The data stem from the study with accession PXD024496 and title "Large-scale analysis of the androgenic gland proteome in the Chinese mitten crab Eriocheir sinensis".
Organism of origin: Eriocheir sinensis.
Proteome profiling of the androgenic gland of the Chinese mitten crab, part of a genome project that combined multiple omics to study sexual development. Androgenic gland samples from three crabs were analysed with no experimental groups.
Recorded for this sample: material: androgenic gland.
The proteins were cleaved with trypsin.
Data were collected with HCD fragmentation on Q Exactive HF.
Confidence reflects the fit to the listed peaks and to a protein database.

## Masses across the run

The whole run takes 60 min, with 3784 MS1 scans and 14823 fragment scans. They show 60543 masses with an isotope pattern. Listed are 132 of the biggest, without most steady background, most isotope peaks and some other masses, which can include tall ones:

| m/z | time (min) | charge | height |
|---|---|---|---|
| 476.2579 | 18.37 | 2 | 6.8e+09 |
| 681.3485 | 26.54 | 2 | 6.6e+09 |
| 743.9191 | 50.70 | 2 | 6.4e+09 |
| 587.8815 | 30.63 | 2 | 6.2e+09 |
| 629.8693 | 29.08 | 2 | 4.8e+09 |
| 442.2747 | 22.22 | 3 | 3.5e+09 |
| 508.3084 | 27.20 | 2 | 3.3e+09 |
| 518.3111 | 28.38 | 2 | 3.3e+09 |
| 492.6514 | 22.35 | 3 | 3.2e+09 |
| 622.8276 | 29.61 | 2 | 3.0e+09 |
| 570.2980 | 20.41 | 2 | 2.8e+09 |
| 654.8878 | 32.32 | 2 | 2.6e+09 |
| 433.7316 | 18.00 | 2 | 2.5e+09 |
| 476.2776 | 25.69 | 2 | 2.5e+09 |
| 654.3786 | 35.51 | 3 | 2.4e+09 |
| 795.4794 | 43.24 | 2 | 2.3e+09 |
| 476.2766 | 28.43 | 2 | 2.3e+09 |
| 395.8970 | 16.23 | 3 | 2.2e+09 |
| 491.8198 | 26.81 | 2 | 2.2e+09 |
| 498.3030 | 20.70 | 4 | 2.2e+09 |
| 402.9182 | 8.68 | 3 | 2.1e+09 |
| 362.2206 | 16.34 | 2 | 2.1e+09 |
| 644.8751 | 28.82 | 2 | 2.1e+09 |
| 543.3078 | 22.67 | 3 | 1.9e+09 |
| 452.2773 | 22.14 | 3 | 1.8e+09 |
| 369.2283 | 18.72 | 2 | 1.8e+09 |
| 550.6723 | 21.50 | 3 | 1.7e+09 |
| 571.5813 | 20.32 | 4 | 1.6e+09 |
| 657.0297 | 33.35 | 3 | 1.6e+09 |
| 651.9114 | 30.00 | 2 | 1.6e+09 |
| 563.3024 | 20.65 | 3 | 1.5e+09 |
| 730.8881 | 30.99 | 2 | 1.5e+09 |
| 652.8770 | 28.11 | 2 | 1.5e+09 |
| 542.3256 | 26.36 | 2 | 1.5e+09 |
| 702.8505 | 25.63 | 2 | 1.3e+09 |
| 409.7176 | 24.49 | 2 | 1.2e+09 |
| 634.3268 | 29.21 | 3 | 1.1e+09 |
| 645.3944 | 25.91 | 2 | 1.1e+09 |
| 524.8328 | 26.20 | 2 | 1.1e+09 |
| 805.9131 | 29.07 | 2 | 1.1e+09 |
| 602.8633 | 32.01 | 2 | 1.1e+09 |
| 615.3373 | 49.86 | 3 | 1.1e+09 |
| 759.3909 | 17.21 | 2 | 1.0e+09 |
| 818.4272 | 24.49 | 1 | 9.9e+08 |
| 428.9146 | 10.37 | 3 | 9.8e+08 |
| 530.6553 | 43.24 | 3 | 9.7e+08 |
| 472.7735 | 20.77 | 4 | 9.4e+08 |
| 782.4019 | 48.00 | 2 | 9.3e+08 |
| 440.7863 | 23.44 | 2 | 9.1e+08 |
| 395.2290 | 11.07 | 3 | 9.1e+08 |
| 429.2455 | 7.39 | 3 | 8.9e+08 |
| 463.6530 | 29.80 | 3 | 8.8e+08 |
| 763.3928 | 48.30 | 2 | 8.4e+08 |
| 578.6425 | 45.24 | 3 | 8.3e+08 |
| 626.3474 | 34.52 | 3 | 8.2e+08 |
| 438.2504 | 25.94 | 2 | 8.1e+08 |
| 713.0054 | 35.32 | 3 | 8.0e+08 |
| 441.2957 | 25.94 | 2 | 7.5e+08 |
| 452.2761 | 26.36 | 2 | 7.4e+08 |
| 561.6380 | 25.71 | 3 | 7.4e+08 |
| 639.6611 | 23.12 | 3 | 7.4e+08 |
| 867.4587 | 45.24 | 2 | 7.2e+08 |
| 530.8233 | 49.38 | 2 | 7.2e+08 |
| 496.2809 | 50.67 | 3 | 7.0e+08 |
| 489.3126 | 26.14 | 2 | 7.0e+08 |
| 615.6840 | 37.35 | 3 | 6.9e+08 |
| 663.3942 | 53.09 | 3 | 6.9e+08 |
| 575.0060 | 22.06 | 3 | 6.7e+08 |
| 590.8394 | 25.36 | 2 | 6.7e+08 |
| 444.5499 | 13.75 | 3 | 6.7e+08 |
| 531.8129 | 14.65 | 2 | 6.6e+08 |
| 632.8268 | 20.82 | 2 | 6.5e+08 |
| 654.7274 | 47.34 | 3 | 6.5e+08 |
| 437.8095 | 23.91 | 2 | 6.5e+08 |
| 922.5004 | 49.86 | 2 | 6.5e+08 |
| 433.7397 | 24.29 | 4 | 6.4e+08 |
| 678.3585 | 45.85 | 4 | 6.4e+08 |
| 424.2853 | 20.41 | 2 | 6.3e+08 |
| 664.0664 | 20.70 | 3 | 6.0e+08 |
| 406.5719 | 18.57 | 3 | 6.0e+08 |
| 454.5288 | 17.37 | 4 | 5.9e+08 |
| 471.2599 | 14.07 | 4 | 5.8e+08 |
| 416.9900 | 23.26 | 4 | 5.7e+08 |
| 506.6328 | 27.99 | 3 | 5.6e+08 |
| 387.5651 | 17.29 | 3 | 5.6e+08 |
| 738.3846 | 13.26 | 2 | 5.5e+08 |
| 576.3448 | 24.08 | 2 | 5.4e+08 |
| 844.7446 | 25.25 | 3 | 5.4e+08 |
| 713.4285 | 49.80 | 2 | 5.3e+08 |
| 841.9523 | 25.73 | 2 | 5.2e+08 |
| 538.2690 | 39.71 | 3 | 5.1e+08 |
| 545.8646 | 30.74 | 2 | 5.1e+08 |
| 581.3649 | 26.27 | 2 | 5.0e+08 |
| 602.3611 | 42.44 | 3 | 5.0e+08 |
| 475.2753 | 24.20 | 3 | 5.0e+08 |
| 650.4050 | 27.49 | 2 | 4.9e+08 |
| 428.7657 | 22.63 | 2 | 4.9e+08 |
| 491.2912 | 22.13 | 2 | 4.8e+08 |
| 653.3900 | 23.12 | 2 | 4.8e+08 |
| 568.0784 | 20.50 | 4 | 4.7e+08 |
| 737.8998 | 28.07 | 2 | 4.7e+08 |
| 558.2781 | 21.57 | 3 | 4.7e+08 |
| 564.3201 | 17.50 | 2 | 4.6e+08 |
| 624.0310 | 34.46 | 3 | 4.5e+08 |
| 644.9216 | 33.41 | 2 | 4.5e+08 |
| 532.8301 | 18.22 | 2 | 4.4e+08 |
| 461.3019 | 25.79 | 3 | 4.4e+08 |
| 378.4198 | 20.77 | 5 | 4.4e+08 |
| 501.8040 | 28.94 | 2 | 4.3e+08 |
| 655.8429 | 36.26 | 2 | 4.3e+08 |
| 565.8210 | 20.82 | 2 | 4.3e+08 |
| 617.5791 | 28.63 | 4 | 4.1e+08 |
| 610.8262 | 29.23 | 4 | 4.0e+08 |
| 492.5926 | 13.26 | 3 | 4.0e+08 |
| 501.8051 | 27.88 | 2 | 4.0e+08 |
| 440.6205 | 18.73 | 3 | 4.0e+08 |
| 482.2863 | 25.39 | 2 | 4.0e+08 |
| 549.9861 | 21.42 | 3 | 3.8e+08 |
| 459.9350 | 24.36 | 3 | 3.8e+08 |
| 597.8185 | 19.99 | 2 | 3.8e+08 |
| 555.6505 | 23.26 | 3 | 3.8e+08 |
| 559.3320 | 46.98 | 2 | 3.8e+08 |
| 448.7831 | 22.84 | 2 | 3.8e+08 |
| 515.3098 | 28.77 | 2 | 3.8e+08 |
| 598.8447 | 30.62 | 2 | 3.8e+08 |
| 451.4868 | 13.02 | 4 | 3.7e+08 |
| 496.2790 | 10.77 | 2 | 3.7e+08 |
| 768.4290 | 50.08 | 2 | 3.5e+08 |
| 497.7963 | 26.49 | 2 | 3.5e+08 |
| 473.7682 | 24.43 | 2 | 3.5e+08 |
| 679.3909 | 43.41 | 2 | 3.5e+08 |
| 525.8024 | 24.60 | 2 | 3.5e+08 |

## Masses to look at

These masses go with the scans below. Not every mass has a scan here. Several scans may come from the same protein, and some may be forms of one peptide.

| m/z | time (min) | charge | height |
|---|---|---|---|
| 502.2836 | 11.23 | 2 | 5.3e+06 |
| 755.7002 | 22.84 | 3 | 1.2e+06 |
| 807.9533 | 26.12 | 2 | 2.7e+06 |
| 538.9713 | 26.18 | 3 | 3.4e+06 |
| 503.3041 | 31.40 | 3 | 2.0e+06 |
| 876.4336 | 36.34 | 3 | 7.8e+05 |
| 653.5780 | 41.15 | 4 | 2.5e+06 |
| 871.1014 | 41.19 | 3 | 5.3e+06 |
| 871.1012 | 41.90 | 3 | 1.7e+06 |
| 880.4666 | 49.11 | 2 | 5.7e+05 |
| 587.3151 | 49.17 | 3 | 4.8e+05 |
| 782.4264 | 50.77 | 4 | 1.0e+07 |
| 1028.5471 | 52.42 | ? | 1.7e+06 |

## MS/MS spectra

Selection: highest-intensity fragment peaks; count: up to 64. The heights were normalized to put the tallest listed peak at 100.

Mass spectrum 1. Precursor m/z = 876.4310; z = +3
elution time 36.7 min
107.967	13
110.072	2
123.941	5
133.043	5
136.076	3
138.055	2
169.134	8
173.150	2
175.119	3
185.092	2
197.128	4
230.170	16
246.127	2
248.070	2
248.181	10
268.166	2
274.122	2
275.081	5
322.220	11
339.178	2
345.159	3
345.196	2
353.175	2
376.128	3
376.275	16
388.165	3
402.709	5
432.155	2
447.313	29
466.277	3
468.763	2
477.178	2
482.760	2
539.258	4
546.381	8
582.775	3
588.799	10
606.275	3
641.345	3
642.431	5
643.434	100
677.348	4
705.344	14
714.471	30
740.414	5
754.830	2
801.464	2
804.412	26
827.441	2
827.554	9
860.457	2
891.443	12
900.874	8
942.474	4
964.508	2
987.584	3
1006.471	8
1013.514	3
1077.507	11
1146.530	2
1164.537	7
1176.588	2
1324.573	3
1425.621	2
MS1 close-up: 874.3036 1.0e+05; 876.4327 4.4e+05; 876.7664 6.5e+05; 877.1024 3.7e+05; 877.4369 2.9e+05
Possible identities:
- [TMT6plex]-DM[Oxidation]NVVSN[Deamidated]ASC[Carbamidomethyl]TTNC[Carbamidomethyl]LAPVAK[TMT6plex], almost certain, 99%
From: Glyceraldehyde-3-phosphate dehydrogenase (D7RF64, Eriocheir sinensis)
Interpreted peaks: 133.043 -> immonium C(cam); 169.134 -> internal-PV-CO; 197.128 -> internal-PV; 230.170 -> intact tag; 246.127 -> internal-C[Carbamidomethyl]L-CO; 248.070 -> internal-SC[Carbamidomethyl]; 268.166 -> internal-APV; 274.122 -> internal-C[Carbamidomethyl]L; 275.081 -> internal-NC[Carbamidomethyl]; 322.220 -> y4^2+; 345.159 -> internal-C[Carbamidomethyl]LA; 345.196 -> b1; 376.128 -> internal-TNC[Carbamidomethyl]; 376.275 -> y1; 388.165 -> internal-NC[Carbamidomethyl]L; 447.313 -> y2; 477.178 -> internal-C[Carbamidomethyl]TTN; 546.381 -> y3; 606.275 -> b3; 641.345 -> b4-CH4SO; 643.434 -> y4; 677.348 -> a4; 705.344 -> b4; 714.471 -> y5; 740.414 -> b5-CH4SO; 804.412 -> b5; 827.441 -> b6-CH4SO; 827.554 -> y6; 891.443 -> b6; 942.474 -> b7-CH4SO; 987.584 -> y7; 1006.471 -> b7; 1013.514 -> b8-CH4SO; 1077.507 -> b8; 1146.530 -> b9-H2O; 1164.537 -> b9; 1324.573 -> b10; 1425.621 -> b11

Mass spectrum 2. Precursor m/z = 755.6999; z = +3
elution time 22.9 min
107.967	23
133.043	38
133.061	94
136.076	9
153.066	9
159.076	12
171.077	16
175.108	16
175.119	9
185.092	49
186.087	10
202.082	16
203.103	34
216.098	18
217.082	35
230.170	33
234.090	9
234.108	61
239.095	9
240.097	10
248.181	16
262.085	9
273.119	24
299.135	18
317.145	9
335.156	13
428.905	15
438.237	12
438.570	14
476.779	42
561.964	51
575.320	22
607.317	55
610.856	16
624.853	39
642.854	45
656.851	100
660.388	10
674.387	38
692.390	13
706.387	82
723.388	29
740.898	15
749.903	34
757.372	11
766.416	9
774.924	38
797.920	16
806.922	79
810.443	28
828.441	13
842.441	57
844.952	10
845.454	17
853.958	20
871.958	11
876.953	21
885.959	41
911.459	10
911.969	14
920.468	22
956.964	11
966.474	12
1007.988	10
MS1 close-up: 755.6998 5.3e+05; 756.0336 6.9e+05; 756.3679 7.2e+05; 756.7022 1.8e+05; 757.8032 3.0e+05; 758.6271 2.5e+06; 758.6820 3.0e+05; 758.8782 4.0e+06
Possible identities:
- [TMT6plex]-YSK[TMT6plex]DM[Oxidation]NVVSNASC[Carbamidomethyl]TTN, almost certain, 99%
From: Glyceraldehyde-3-phosphate dehydrogenase (D7RF64, Eriocheir sinensis)
Interpreted peaks: 133.043 -> immonium C(cam); 133.061 -> y1; 136.076 -> immonium Y; 159.076 -> internal-AS; 175.108 -> internal-TT-CO; 185.092 -> internal-TT-H2O; 186.087 -> internal-NA; 202.082 -> internal-SN; 203.103 -> internal-TT; 216.098 -> y2-H2O; 217.082 -> y2-NH3; 230.170 -> intact tag; 234.090 -> internal-M[Oxidation]N-CO; 234.108 -> y2; 262.085 -> internal-M[Oxidation]N; 273.119 -> internal-SNA; 317.145 -> y3-H2O; 335.156 -> y3; 476.779 -> b4^2+; 607.317 -> b6^2+; 656.851 -> b7^2+; 706.387 -> b8^2+; 740.898 -> b9-H2O^2+; 749.903 -> b9^2+; 797.920 -> b10-H2O^2+; 806.922 -> b10^2+; 842.441 -> b11^2+; 876.953 -> b12-H2O^2+; 885.959 -> b12^2+; 956.964 -> b13-H2O^2+; 1007.988 -> b14-NH3^2+

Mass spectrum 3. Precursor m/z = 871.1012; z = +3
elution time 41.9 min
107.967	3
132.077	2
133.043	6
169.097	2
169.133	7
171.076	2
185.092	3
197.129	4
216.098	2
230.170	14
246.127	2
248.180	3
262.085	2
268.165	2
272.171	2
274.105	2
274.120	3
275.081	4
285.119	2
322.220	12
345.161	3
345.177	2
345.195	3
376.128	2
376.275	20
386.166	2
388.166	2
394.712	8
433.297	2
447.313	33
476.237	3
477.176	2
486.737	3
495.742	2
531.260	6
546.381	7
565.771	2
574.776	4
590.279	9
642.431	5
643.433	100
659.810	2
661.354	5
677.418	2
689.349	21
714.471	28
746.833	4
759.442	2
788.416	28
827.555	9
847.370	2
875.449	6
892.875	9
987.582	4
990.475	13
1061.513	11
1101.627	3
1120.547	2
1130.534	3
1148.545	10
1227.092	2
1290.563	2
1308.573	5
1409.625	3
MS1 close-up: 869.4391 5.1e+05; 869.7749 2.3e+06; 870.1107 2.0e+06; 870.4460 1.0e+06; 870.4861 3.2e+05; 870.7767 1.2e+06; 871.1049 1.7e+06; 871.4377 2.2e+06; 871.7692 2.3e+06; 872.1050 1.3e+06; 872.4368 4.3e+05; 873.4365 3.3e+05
Compared with scan 1, the neutral mass is about 15.99 Da lighter. Recurring here: that scan's y1, y2, y3, y4, y4^2+, y5, y6 and y7. Moved by the same mass: that scan's b3 to 590.279, b4 to 689.349, b5 to 788.416, b6 to 875.449, b7 to 990.475.
Possible identities:
- [TMT6plex]-DMNVVSN[Deamidated]ASC[Carbamidomethyl]TTNC[Carbamidomethyl]LAPVAK[TMT6plex], almost certain, 99%
From: Glyceraldehyde-3-phosphate dehydrogenase (D7RF64, Eriocheir sinensis)
Interpreted peaks: 133.043 -> immonium C(cam); 169.097 -> internal-AP; 169.133 -> internal-PV-CO; 197.129 -> internal-PV; 216.098 -> internal-TN; 230.170 -> intact tag; 246.127 -> internal-C[Carbamidomethyl]L-CO; 262.085 -> internal-C[Carbamidomethyl]T; 268.165 -> internal-APV; 274.105 -> internal-SN[Deamidated]A; 274.120 -> internal-C[Carbamidomethyl]L; 275.081 -> internal-NC[Carbamidomethyl]; 322.220 -> y4^2+; 345.161 -> internal-MNV; 345.195 -> b1; 376.128 -> internal-TNC[Carbamidomethyl]; 376.275 -> y1; 388.166 -> internal-NC[Carbamidomethyl]L; 447.313 -> y2; 476.237 -> b2; 477.176 -> internal-C[Carbamidomethyl]TTN; 546.381 -> y3; 590.279 -> b3; 643.433 -> y4; 661.354 -> a4; 689.349 -> b4; 714.471 -> y5; 788.416 -> b5; 827.555 -> y6; 875.449 -> b6; 987.582 -> y7; 990.475 -> b7; 1061.513 -> b8; 1101.627 -> y8; 1120.547 -> a9; 1130.534 -> b9-H2O; 1148.545 -> b9; 1290.563 -> b10-H2O; 1308.573 -> b10; 1409.625 -> b11

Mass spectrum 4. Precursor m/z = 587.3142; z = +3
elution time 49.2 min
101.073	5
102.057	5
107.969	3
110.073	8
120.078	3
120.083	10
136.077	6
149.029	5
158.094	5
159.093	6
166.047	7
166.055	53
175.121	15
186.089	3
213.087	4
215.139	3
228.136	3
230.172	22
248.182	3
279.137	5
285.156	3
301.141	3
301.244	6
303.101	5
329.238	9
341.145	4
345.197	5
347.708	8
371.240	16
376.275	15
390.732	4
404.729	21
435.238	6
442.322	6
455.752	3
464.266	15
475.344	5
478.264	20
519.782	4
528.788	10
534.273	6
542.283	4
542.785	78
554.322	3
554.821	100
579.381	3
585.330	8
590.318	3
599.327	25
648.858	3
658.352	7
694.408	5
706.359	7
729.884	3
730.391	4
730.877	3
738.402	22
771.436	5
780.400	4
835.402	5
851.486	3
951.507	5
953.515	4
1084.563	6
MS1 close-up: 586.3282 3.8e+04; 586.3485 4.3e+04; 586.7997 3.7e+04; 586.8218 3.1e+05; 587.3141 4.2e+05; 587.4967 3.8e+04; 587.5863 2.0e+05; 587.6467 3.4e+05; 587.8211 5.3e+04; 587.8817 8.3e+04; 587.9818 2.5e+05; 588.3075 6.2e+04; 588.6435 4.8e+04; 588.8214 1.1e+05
Possible identities:
- [TMT6plex]-VLHDNFEIVQGLM[Oxidation], almost certain, 99%
From: Glyceraldehyde-3-phosphate dehydrogenase (D7RF64, Eriocheir sinensis)
Interpreted peaks: 110.073 -> immonium H; 120.083 -> immonium F; 166.055 -> y1; 186.089 -> internal-QG; 215.139 -> y2-CH4SO; 228.136 -> internal-VQ; 230.172 -> intact tag; 279.137 -> y2; 285.156 -> internal-VQG; 301.244 -> a1; 329.238 -> b1; 347.708 -> b4^2+; 404.729 -> b5^2+; 442.322 -> b2; 478.264 -> b6^2+; 534.273 -> b7-NH3^2+; 542.785 -> b7^2+; 579.381 -> b3; 590.318 -> b8-H2O^2+; 599.327 -> b8^2+; 648.858 -> b9^2+; 694.408 -> b4; 1084.563 -> b7

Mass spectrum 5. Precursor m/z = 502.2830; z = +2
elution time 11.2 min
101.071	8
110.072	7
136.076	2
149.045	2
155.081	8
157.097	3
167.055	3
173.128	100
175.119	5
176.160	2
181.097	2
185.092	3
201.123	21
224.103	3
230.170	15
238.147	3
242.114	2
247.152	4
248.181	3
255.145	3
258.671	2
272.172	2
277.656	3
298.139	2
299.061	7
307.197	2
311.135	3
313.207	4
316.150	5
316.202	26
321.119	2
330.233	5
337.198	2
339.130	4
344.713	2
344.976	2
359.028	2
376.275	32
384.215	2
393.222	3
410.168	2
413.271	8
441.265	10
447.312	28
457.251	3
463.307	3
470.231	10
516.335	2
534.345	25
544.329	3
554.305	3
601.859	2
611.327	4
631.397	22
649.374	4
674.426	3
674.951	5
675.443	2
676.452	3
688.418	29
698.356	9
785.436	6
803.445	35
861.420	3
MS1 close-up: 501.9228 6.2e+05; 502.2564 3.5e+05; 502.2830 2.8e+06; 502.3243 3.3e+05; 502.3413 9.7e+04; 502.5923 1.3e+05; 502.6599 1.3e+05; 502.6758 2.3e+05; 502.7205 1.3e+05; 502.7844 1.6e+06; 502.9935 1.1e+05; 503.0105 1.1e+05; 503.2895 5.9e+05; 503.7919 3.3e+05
Possible identities:
- TVDGPSAK[TMT6plex], almost certain, 99%
From: Glyceraldehyde-3-phosphate dehydrogenase (D7RF64, Eriocheir sinensis)
Interpreted peaks: 155.081 -> internal-GP; 157.097 -> internal-PS-CO; 173.128 -> a2; 185.092 -> internal-PS; 201.123 -> b2; 224.103 -> internal-GPS-H2O; 230.170 -> intact tag; 242.114 -> internal-GPS; 298.139 -> b3-H2O; 307.197 -> y4-H2O^2+; 316.150 -> b3; 316.202 -> y4^2+; 344.713 -> y5^2+; 376.275 -> y1; 393.222 -> y6-H2O^2+; 447.312 -> y2; 516.335 -> y3-H2O; 534.345 -> y3; 631.397 -> y4; 688.418 -> y5; 785.436 -> y6-H2O; 803.445 -> y6

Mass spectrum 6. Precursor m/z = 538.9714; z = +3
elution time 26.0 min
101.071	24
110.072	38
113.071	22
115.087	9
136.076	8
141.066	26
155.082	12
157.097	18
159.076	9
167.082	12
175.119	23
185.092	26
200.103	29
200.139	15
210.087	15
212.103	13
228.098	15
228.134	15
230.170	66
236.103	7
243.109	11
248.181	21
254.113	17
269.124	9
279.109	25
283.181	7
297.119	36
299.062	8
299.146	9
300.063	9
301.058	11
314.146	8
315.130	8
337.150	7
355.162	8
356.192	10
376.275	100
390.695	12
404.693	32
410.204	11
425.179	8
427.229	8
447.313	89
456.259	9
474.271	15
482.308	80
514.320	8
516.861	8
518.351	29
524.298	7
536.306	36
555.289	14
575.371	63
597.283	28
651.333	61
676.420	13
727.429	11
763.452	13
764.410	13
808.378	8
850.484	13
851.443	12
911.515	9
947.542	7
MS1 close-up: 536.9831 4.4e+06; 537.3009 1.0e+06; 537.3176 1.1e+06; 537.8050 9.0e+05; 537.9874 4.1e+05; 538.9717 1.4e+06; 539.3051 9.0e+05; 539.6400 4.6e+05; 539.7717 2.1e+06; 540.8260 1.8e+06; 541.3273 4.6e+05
Possible identities:
- GAAQNIIPSSTGAAK[TMT6plex], almost certain, 99%
From: Glyceraldehyde-3-phosphate dehydrogenase (D7RF64, Eriocheir sinensis)
Interpreted peaks: 101.071 -> a2; 200.103 -> b3; 230.170 -> intact tag; 314.146 -> internal-AQN; 356.192 -> internal-QNI; 376.275 -> y1; 425.179 -> b5-NH3; 427.229 -> internal-AQNI; 447.313 -> y2; 474.271 -> y8^2+; 518.351 -> y3; 555.289 -> b6; 575.371 -> y4; 676.420 -> y5; 763.452 -> y6; 850.484 -> y7; 947.542 -> y8

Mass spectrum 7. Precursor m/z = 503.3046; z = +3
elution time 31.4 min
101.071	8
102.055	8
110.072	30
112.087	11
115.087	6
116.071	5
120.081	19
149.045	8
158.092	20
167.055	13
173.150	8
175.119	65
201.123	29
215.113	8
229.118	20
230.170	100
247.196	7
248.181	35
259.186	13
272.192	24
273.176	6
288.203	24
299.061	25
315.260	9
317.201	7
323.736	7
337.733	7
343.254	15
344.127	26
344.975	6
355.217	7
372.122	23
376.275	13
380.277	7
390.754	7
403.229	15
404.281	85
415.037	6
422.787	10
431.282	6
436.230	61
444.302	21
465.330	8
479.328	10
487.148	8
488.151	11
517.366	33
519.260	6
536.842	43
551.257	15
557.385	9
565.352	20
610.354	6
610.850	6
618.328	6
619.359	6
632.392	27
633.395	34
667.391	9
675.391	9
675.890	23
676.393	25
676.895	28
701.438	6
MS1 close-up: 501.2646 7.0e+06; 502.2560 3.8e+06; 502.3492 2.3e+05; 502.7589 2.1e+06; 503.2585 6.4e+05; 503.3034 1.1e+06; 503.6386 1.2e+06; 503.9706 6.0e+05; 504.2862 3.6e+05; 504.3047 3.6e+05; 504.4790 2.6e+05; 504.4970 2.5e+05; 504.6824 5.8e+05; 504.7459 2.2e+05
Possible identities:
- [TMT6plex]-SK[TMT6plex]IGIN[Deamidated]GFGR, almost certain, 99%
From: Glyceraldehyde-3-phosphate dehydrogenase (D7RF64, Eriocheir sinensis)
Interpreted peaks: 112.087 -> immonium R-NH3; 120.081 -> immonium F; 158.092 -> y1-NH3; 175.119 -> y1; 215.113 -> y2-NH3; 230.170 -> intact tag; 317.201 -> b1; 337.733 -> b2^2+; 422.787 -> b4^2+; 436.230 -> y4; 479.328 -> b5^2+; 536.842 -> b6^2+; 551.257 -> y5; 565.352 -> b7^2+; 667.391 -> b9^2+

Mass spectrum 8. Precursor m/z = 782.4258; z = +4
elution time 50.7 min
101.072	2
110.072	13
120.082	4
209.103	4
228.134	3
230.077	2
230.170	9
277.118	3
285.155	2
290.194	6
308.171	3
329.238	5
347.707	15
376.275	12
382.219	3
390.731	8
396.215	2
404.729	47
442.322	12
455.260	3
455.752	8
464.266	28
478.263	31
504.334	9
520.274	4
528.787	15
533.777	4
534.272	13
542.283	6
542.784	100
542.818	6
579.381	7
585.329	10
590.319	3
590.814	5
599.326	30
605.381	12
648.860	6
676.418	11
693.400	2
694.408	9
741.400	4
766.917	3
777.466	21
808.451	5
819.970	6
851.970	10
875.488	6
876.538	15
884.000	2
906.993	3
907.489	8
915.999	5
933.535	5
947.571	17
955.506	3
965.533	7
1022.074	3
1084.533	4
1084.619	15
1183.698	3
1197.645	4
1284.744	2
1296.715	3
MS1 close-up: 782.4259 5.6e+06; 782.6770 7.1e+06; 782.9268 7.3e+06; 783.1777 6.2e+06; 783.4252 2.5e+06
Against scan 4, the neutral mass is about 1366.75 Da heavier. Shared peaks include that scan's b3, b4, b4^2+, b5^2+, b6^2+, b7^2+, b8^2+ and b9^2+.
Possible identities:
- [TMT6plex]-VLHDNFEIVQGLM[Oxidation]TTVHAVTATQK[TMT6plex], highly likely, 90%
From: Glyceraldehyde-3-phosphate dehydrogenase (D7RF64, Eriocheir sinensis)
Interpreted peaks: 101.072 -> immonium Q; 110.072 -> immonium H; 120.082 -> immonium F; 209.103 -> internal-HA; 228.134 -> internal-VQ; 230.077 -> internal-DN; 230.170 -> intact tag; 277.118 -> internal-FE; 285.155 -> internal-VQG; 290.194 -> b3^2+; 308.171 -> internal-VHA; 329.238 -> b1; 347.707 -> b4^2+; 376.275 -> y1; 396.215 -> b5-NH3^2+; 404.729 -> b5^2+; 442.322 -> b2; 478.263 -> b6^2+; 504.334 -> y2; 533.777 -> b7-H2O^2+; 534.272 -> b7-NH3^2+; 542.784 -> b7^2+; 542.818 -> y8^2+; 579.381 -> b3; 590.319 -> b8-H2O^2+; 590.814 -> b8-NH3^2+; 599.326 -> b8^2+; 605.381 -> y3; 648.860 -> b9^2+; 676.418 -> y4; 693.400 -> y11^2+; 694.408 -> b4; 741.400 -> b11^2+; 766.917 -> y12^2+; 777.466 -> y5; 808.451 -> b5; 819.970 -> y14-CH4SO^2+; 851.970 -> y14^2+; 876.538 -> y6; 884.000 -> y15-CH4SO^2+; 906.993 -> y15-H2O^2+; 907.489 -> y15-NH3^2+; 915.999 -> y15^2+; 933.535 -> y16-CH4SO^2+; 947.571 -> y7; 965.533 -> y16^2+; 1022.074 -> y17^2+; 1183.698 -> y9; 1197.645 -> b8; 1284.744 -> y10; 1296.715 -> b9

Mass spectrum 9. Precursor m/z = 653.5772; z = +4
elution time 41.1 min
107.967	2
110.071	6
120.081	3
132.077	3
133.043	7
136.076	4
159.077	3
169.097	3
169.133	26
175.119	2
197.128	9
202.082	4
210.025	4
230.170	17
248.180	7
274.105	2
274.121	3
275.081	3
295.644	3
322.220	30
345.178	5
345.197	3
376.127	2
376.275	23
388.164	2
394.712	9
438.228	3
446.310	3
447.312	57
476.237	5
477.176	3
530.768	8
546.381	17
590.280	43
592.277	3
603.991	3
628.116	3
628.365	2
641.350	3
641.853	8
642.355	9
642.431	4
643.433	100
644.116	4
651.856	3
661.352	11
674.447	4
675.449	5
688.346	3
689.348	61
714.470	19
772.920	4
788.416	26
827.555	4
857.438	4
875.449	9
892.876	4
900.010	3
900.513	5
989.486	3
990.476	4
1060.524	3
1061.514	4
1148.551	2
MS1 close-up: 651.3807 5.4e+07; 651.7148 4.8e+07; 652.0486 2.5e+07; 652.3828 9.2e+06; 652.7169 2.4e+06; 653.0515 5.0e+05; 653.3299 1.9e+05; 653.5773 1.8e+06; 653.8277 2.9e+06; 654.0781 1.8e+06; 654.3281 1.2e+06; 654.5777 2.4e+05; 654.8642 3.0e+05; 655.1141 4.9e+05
Possible identities:
- [TMT6plex]-DMNVVSN[Deamidated]ASC[Carbamidomethyl]TTNC[Carbamidomethyl]LAPVAK[TMT6plex], about even, 50%
- [TMT6plex]-DMNVVSNASC[Carbamidomethyl]TTN[Deamidated]C[Carbamidomethyl]LAPVAK[TMT6plex], about even, 40%
From: Glyceraldehyde-3-phosphate dehydrogenase (D7RF64, Eriocheir sinensis)
Interpreted peaks, taking the likeliest candidate: 133.043 -> immonium C(cam); 159.077 -> internal-AS; 169.097 -> internal-AP; 169.133 -> internal-PV-CO; 197.128 -> internal-PV; 230.170 -> intact tag; 274.105 -> internal-SN[Deamidated]A; 274.121 -> internal-C[Carbamidomethyl]L; 275.081 -> internal-NC[Carbamidomethyl]; 322.220 -> y4^2+; 345.197 -> b1; 376.127 -> internal-TNC[Carbamidomethyl]; 376.275 -> y1; 388.164 -> internal-NC[Carbamidomethyl]L; 447.312 -> y2; 476.237 -> b2; 477.176 -> internal-C[Carbamidomethyl]TTN; 546.381 -> y3; 590.280 -> b3; 643.433 -> y4; 661.352 -> a4; 689.348 -> b4; 714.470 -> y5; 788.416 -> b5; 827.555 -> y6; 857.438 -> b6-H2O; 875.449 -> b6; 990.476 -> b7; 1061.514 -> b8; 1148.551 -> b9

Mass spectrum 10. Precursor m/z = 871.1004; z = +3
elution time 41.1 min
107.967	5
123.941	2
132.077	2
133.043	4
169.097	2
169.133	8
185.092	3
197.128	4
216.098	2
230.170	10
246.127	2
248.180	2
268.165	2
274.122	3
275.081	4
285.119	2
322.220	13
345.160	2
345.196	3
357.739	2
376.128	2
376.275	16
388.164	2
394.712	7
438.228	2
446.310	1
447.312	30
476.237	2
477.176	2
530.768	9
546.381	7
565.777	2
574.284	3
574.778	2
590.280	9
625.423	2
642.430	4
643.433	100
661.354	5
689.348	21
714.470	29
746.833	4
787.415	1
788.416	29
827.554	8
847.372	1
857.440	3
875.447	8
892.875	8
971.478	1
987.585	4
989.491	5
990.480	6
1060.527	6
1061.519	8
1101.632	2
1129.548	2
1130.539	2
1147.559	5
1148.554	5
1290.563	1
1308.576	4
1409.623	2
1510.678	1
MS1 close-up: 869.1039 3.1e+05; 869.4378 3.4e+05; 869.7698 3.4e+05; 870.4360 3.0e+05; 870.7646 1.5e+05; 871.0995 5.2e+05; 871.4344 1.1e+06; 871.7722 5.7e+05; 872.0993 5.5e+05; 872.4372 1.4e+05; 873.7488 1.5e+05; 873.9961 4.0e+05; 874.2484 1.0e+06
Possible identities: unidentified

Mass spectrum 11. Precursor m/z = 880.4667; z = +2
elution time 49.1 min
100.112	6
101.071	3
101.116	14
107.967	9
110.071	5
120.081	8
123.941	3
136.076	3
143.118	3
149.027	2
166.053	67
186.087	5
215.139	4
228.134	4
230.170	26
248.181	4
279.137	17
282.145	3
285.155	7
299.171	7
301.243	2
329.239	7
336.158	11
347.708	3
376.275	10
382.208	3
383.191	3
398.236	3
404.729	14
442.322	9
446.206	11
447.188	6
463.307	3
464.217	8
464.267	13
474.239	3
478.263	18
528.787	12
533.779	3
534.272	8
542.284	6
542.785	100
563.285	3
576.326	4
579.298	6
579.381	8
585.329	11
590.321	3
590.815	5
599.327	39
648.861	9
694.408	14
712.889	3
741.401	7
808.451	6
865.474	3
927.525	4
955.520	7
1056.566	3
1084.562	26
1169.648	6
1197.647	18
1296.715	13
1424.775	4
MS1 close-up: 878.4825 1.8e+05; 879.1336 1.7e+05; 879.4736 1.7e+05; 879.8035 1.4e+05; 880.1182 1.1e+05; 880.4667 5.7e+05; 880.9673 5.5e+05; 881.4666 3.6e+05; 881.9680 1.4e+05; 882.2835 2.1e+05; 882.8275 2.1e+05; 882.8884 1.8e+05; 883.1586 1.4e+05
Same neutral mass as scan 4, at another charge and at about the same time. The peaks in common include scan 4's b4, b6^2+, b7, b7^2+, b8^2+, b9^2+, y1 and y2.
Possible identities:
- [TMT6plex]-VLHDNFEIVQGLM[Oxidation], almost certain, 99%
From: Glyceraldehyde-3-phosphate dehydrogenase (D7RF64, Eriocheir sinensis)
Interpreted peaks: 101.071 -> immonium Q; 110.071 -> immonium H; 120.081 -> immonium F; 166.053 -> y1; 186.087 -> internal-QG; 215.139 -> y2-CH4SO; 228.134 -> internal-VQ; 230.170 -> intact tag; 279.137 -> y2; 285.155 -> internal-VQG; 299.171 -> internal-QGL; 301.243 -> a1; 329.239 -> b1; 336.158 -> y3; 442.322 -> b2; 446.206 -> y4-H2O; 447.188 -> y4-NH3; 464.217 -> y4; 478.263 -> b6^2+; 533.779 -> b7-H2O^2+; 534.272 -> b7-NH3^2+; 542.785 -> b7^2+; 563.285 -> y5; 579.381 -> b3; 590.321 -> b8-H2O^2+; 590.815 -> b8-NH3^2+; 599.327 -> b8^2+; 648.861 -> b9^2+; 694.408 -> b4; 712.889 -> b10^2+; 741.401 -> b11^2+; 808.451 -> b5; 927.525 -> a6; 955.520 -> b6; 1056.566 -> a7; 1084.562 -> b7; 1169.648 -> a8; 1197.647 -> b8; 1296.715 -> b9; 1424.775 -> b10

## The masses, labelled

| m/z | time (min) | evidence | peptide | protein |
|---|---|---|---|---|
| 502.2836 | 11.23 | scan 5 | TVDGPSAK[TMT6plex] | Glyceraldehyde-3-phosphate dehydrogenase (D7RF64) |
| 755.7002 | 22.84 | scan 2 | [TMT6plex]-YSK[TMT6plex]DM[Oxidation]NVVSNASC[Carbamidomethyl]TTN | Glyceraldehyde-3-phosphate dehydrogenase (D7RF64) |
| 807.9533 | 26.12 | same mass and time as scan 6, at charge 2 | GAAQNIIPSSTGAAK[TMT6plex] | Glyceraldehyde-3-phosphate dehydrogenase (D7RF64) |
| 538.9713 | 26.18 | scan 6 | GAAQNIIPSSTGAAK[TMT6plex] | Glyceraldehyde-3-phosphate dehydrogenase (D7RF64) |
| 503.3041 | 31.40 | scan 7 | [TMT6plex]-SK[TMT6plex]IGIN[Deamidated]GFGR | Glyceraldehyde-3-phosphate dehydrogenase (D7RF64) |
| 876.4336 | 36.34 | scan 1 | [TMT6plex]-DM[Oxidation]NVVSN[Deamidated]ASC[Carbamidomethyl]TTNC[Carbamidomethyl]LAPVAK[TMT6plex] | Glyceraldehyde-3-phosphate dehydrogenase (D7RF64) |
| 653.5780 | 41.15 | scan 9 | [TMT6plex]-DMNVVSN[Deamidated]ASC[Carbamidomethyl]TTNC[Carbamidomethyl]LAPVAK[TMT6plex] (uncertain) | Glyceraldehyde-3-phosphate dehydrogenase (D7RF64) |
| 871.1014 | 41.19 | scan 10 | no label | - |
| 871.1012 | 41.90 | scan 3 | [TMT6plex]-DMNVVSN[Deamidated]ASC[Carbamidomethyl]TTNC[Carbamidomethyl]LAPVAK[TMT6plex] | Glyceraldehyde-3-phosphate dehydrogenase (D7RF64) |
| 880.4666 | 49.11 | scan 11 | [TMT6plex]-VLHDNFEIVQGLM[Oxidation] | Glyceraldehyde-3-phosphate dehydrogenase (D7RF64) |
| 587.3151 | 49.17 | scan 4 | [TMT6plex]-VLHDNFEIVQGLM[Oxidation] | Glyceraldehyde-3-phosphate dehydrogenase (D7RF64) |
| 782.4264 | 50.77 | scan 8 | [TMT6plex]-VLHDNFEIVQGLM[Oxidation]TTVHAVTATQK[TMT6plex] | Glyceraldehyde-3-phosphate dehydrogenase (D7RF64) |
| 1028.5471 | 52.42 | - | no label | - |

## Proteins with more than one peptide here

- Scans 1, 2, 3, 4, 5, 6, 7, 8, 9 and 11: 7 peptides of Glyceraldehyde-3-phosphate dehydrogenase (D7RF64, Eriocheir sinensis). These scans cover residues 2-11, 137-191 and 198-212 of its 333 residues.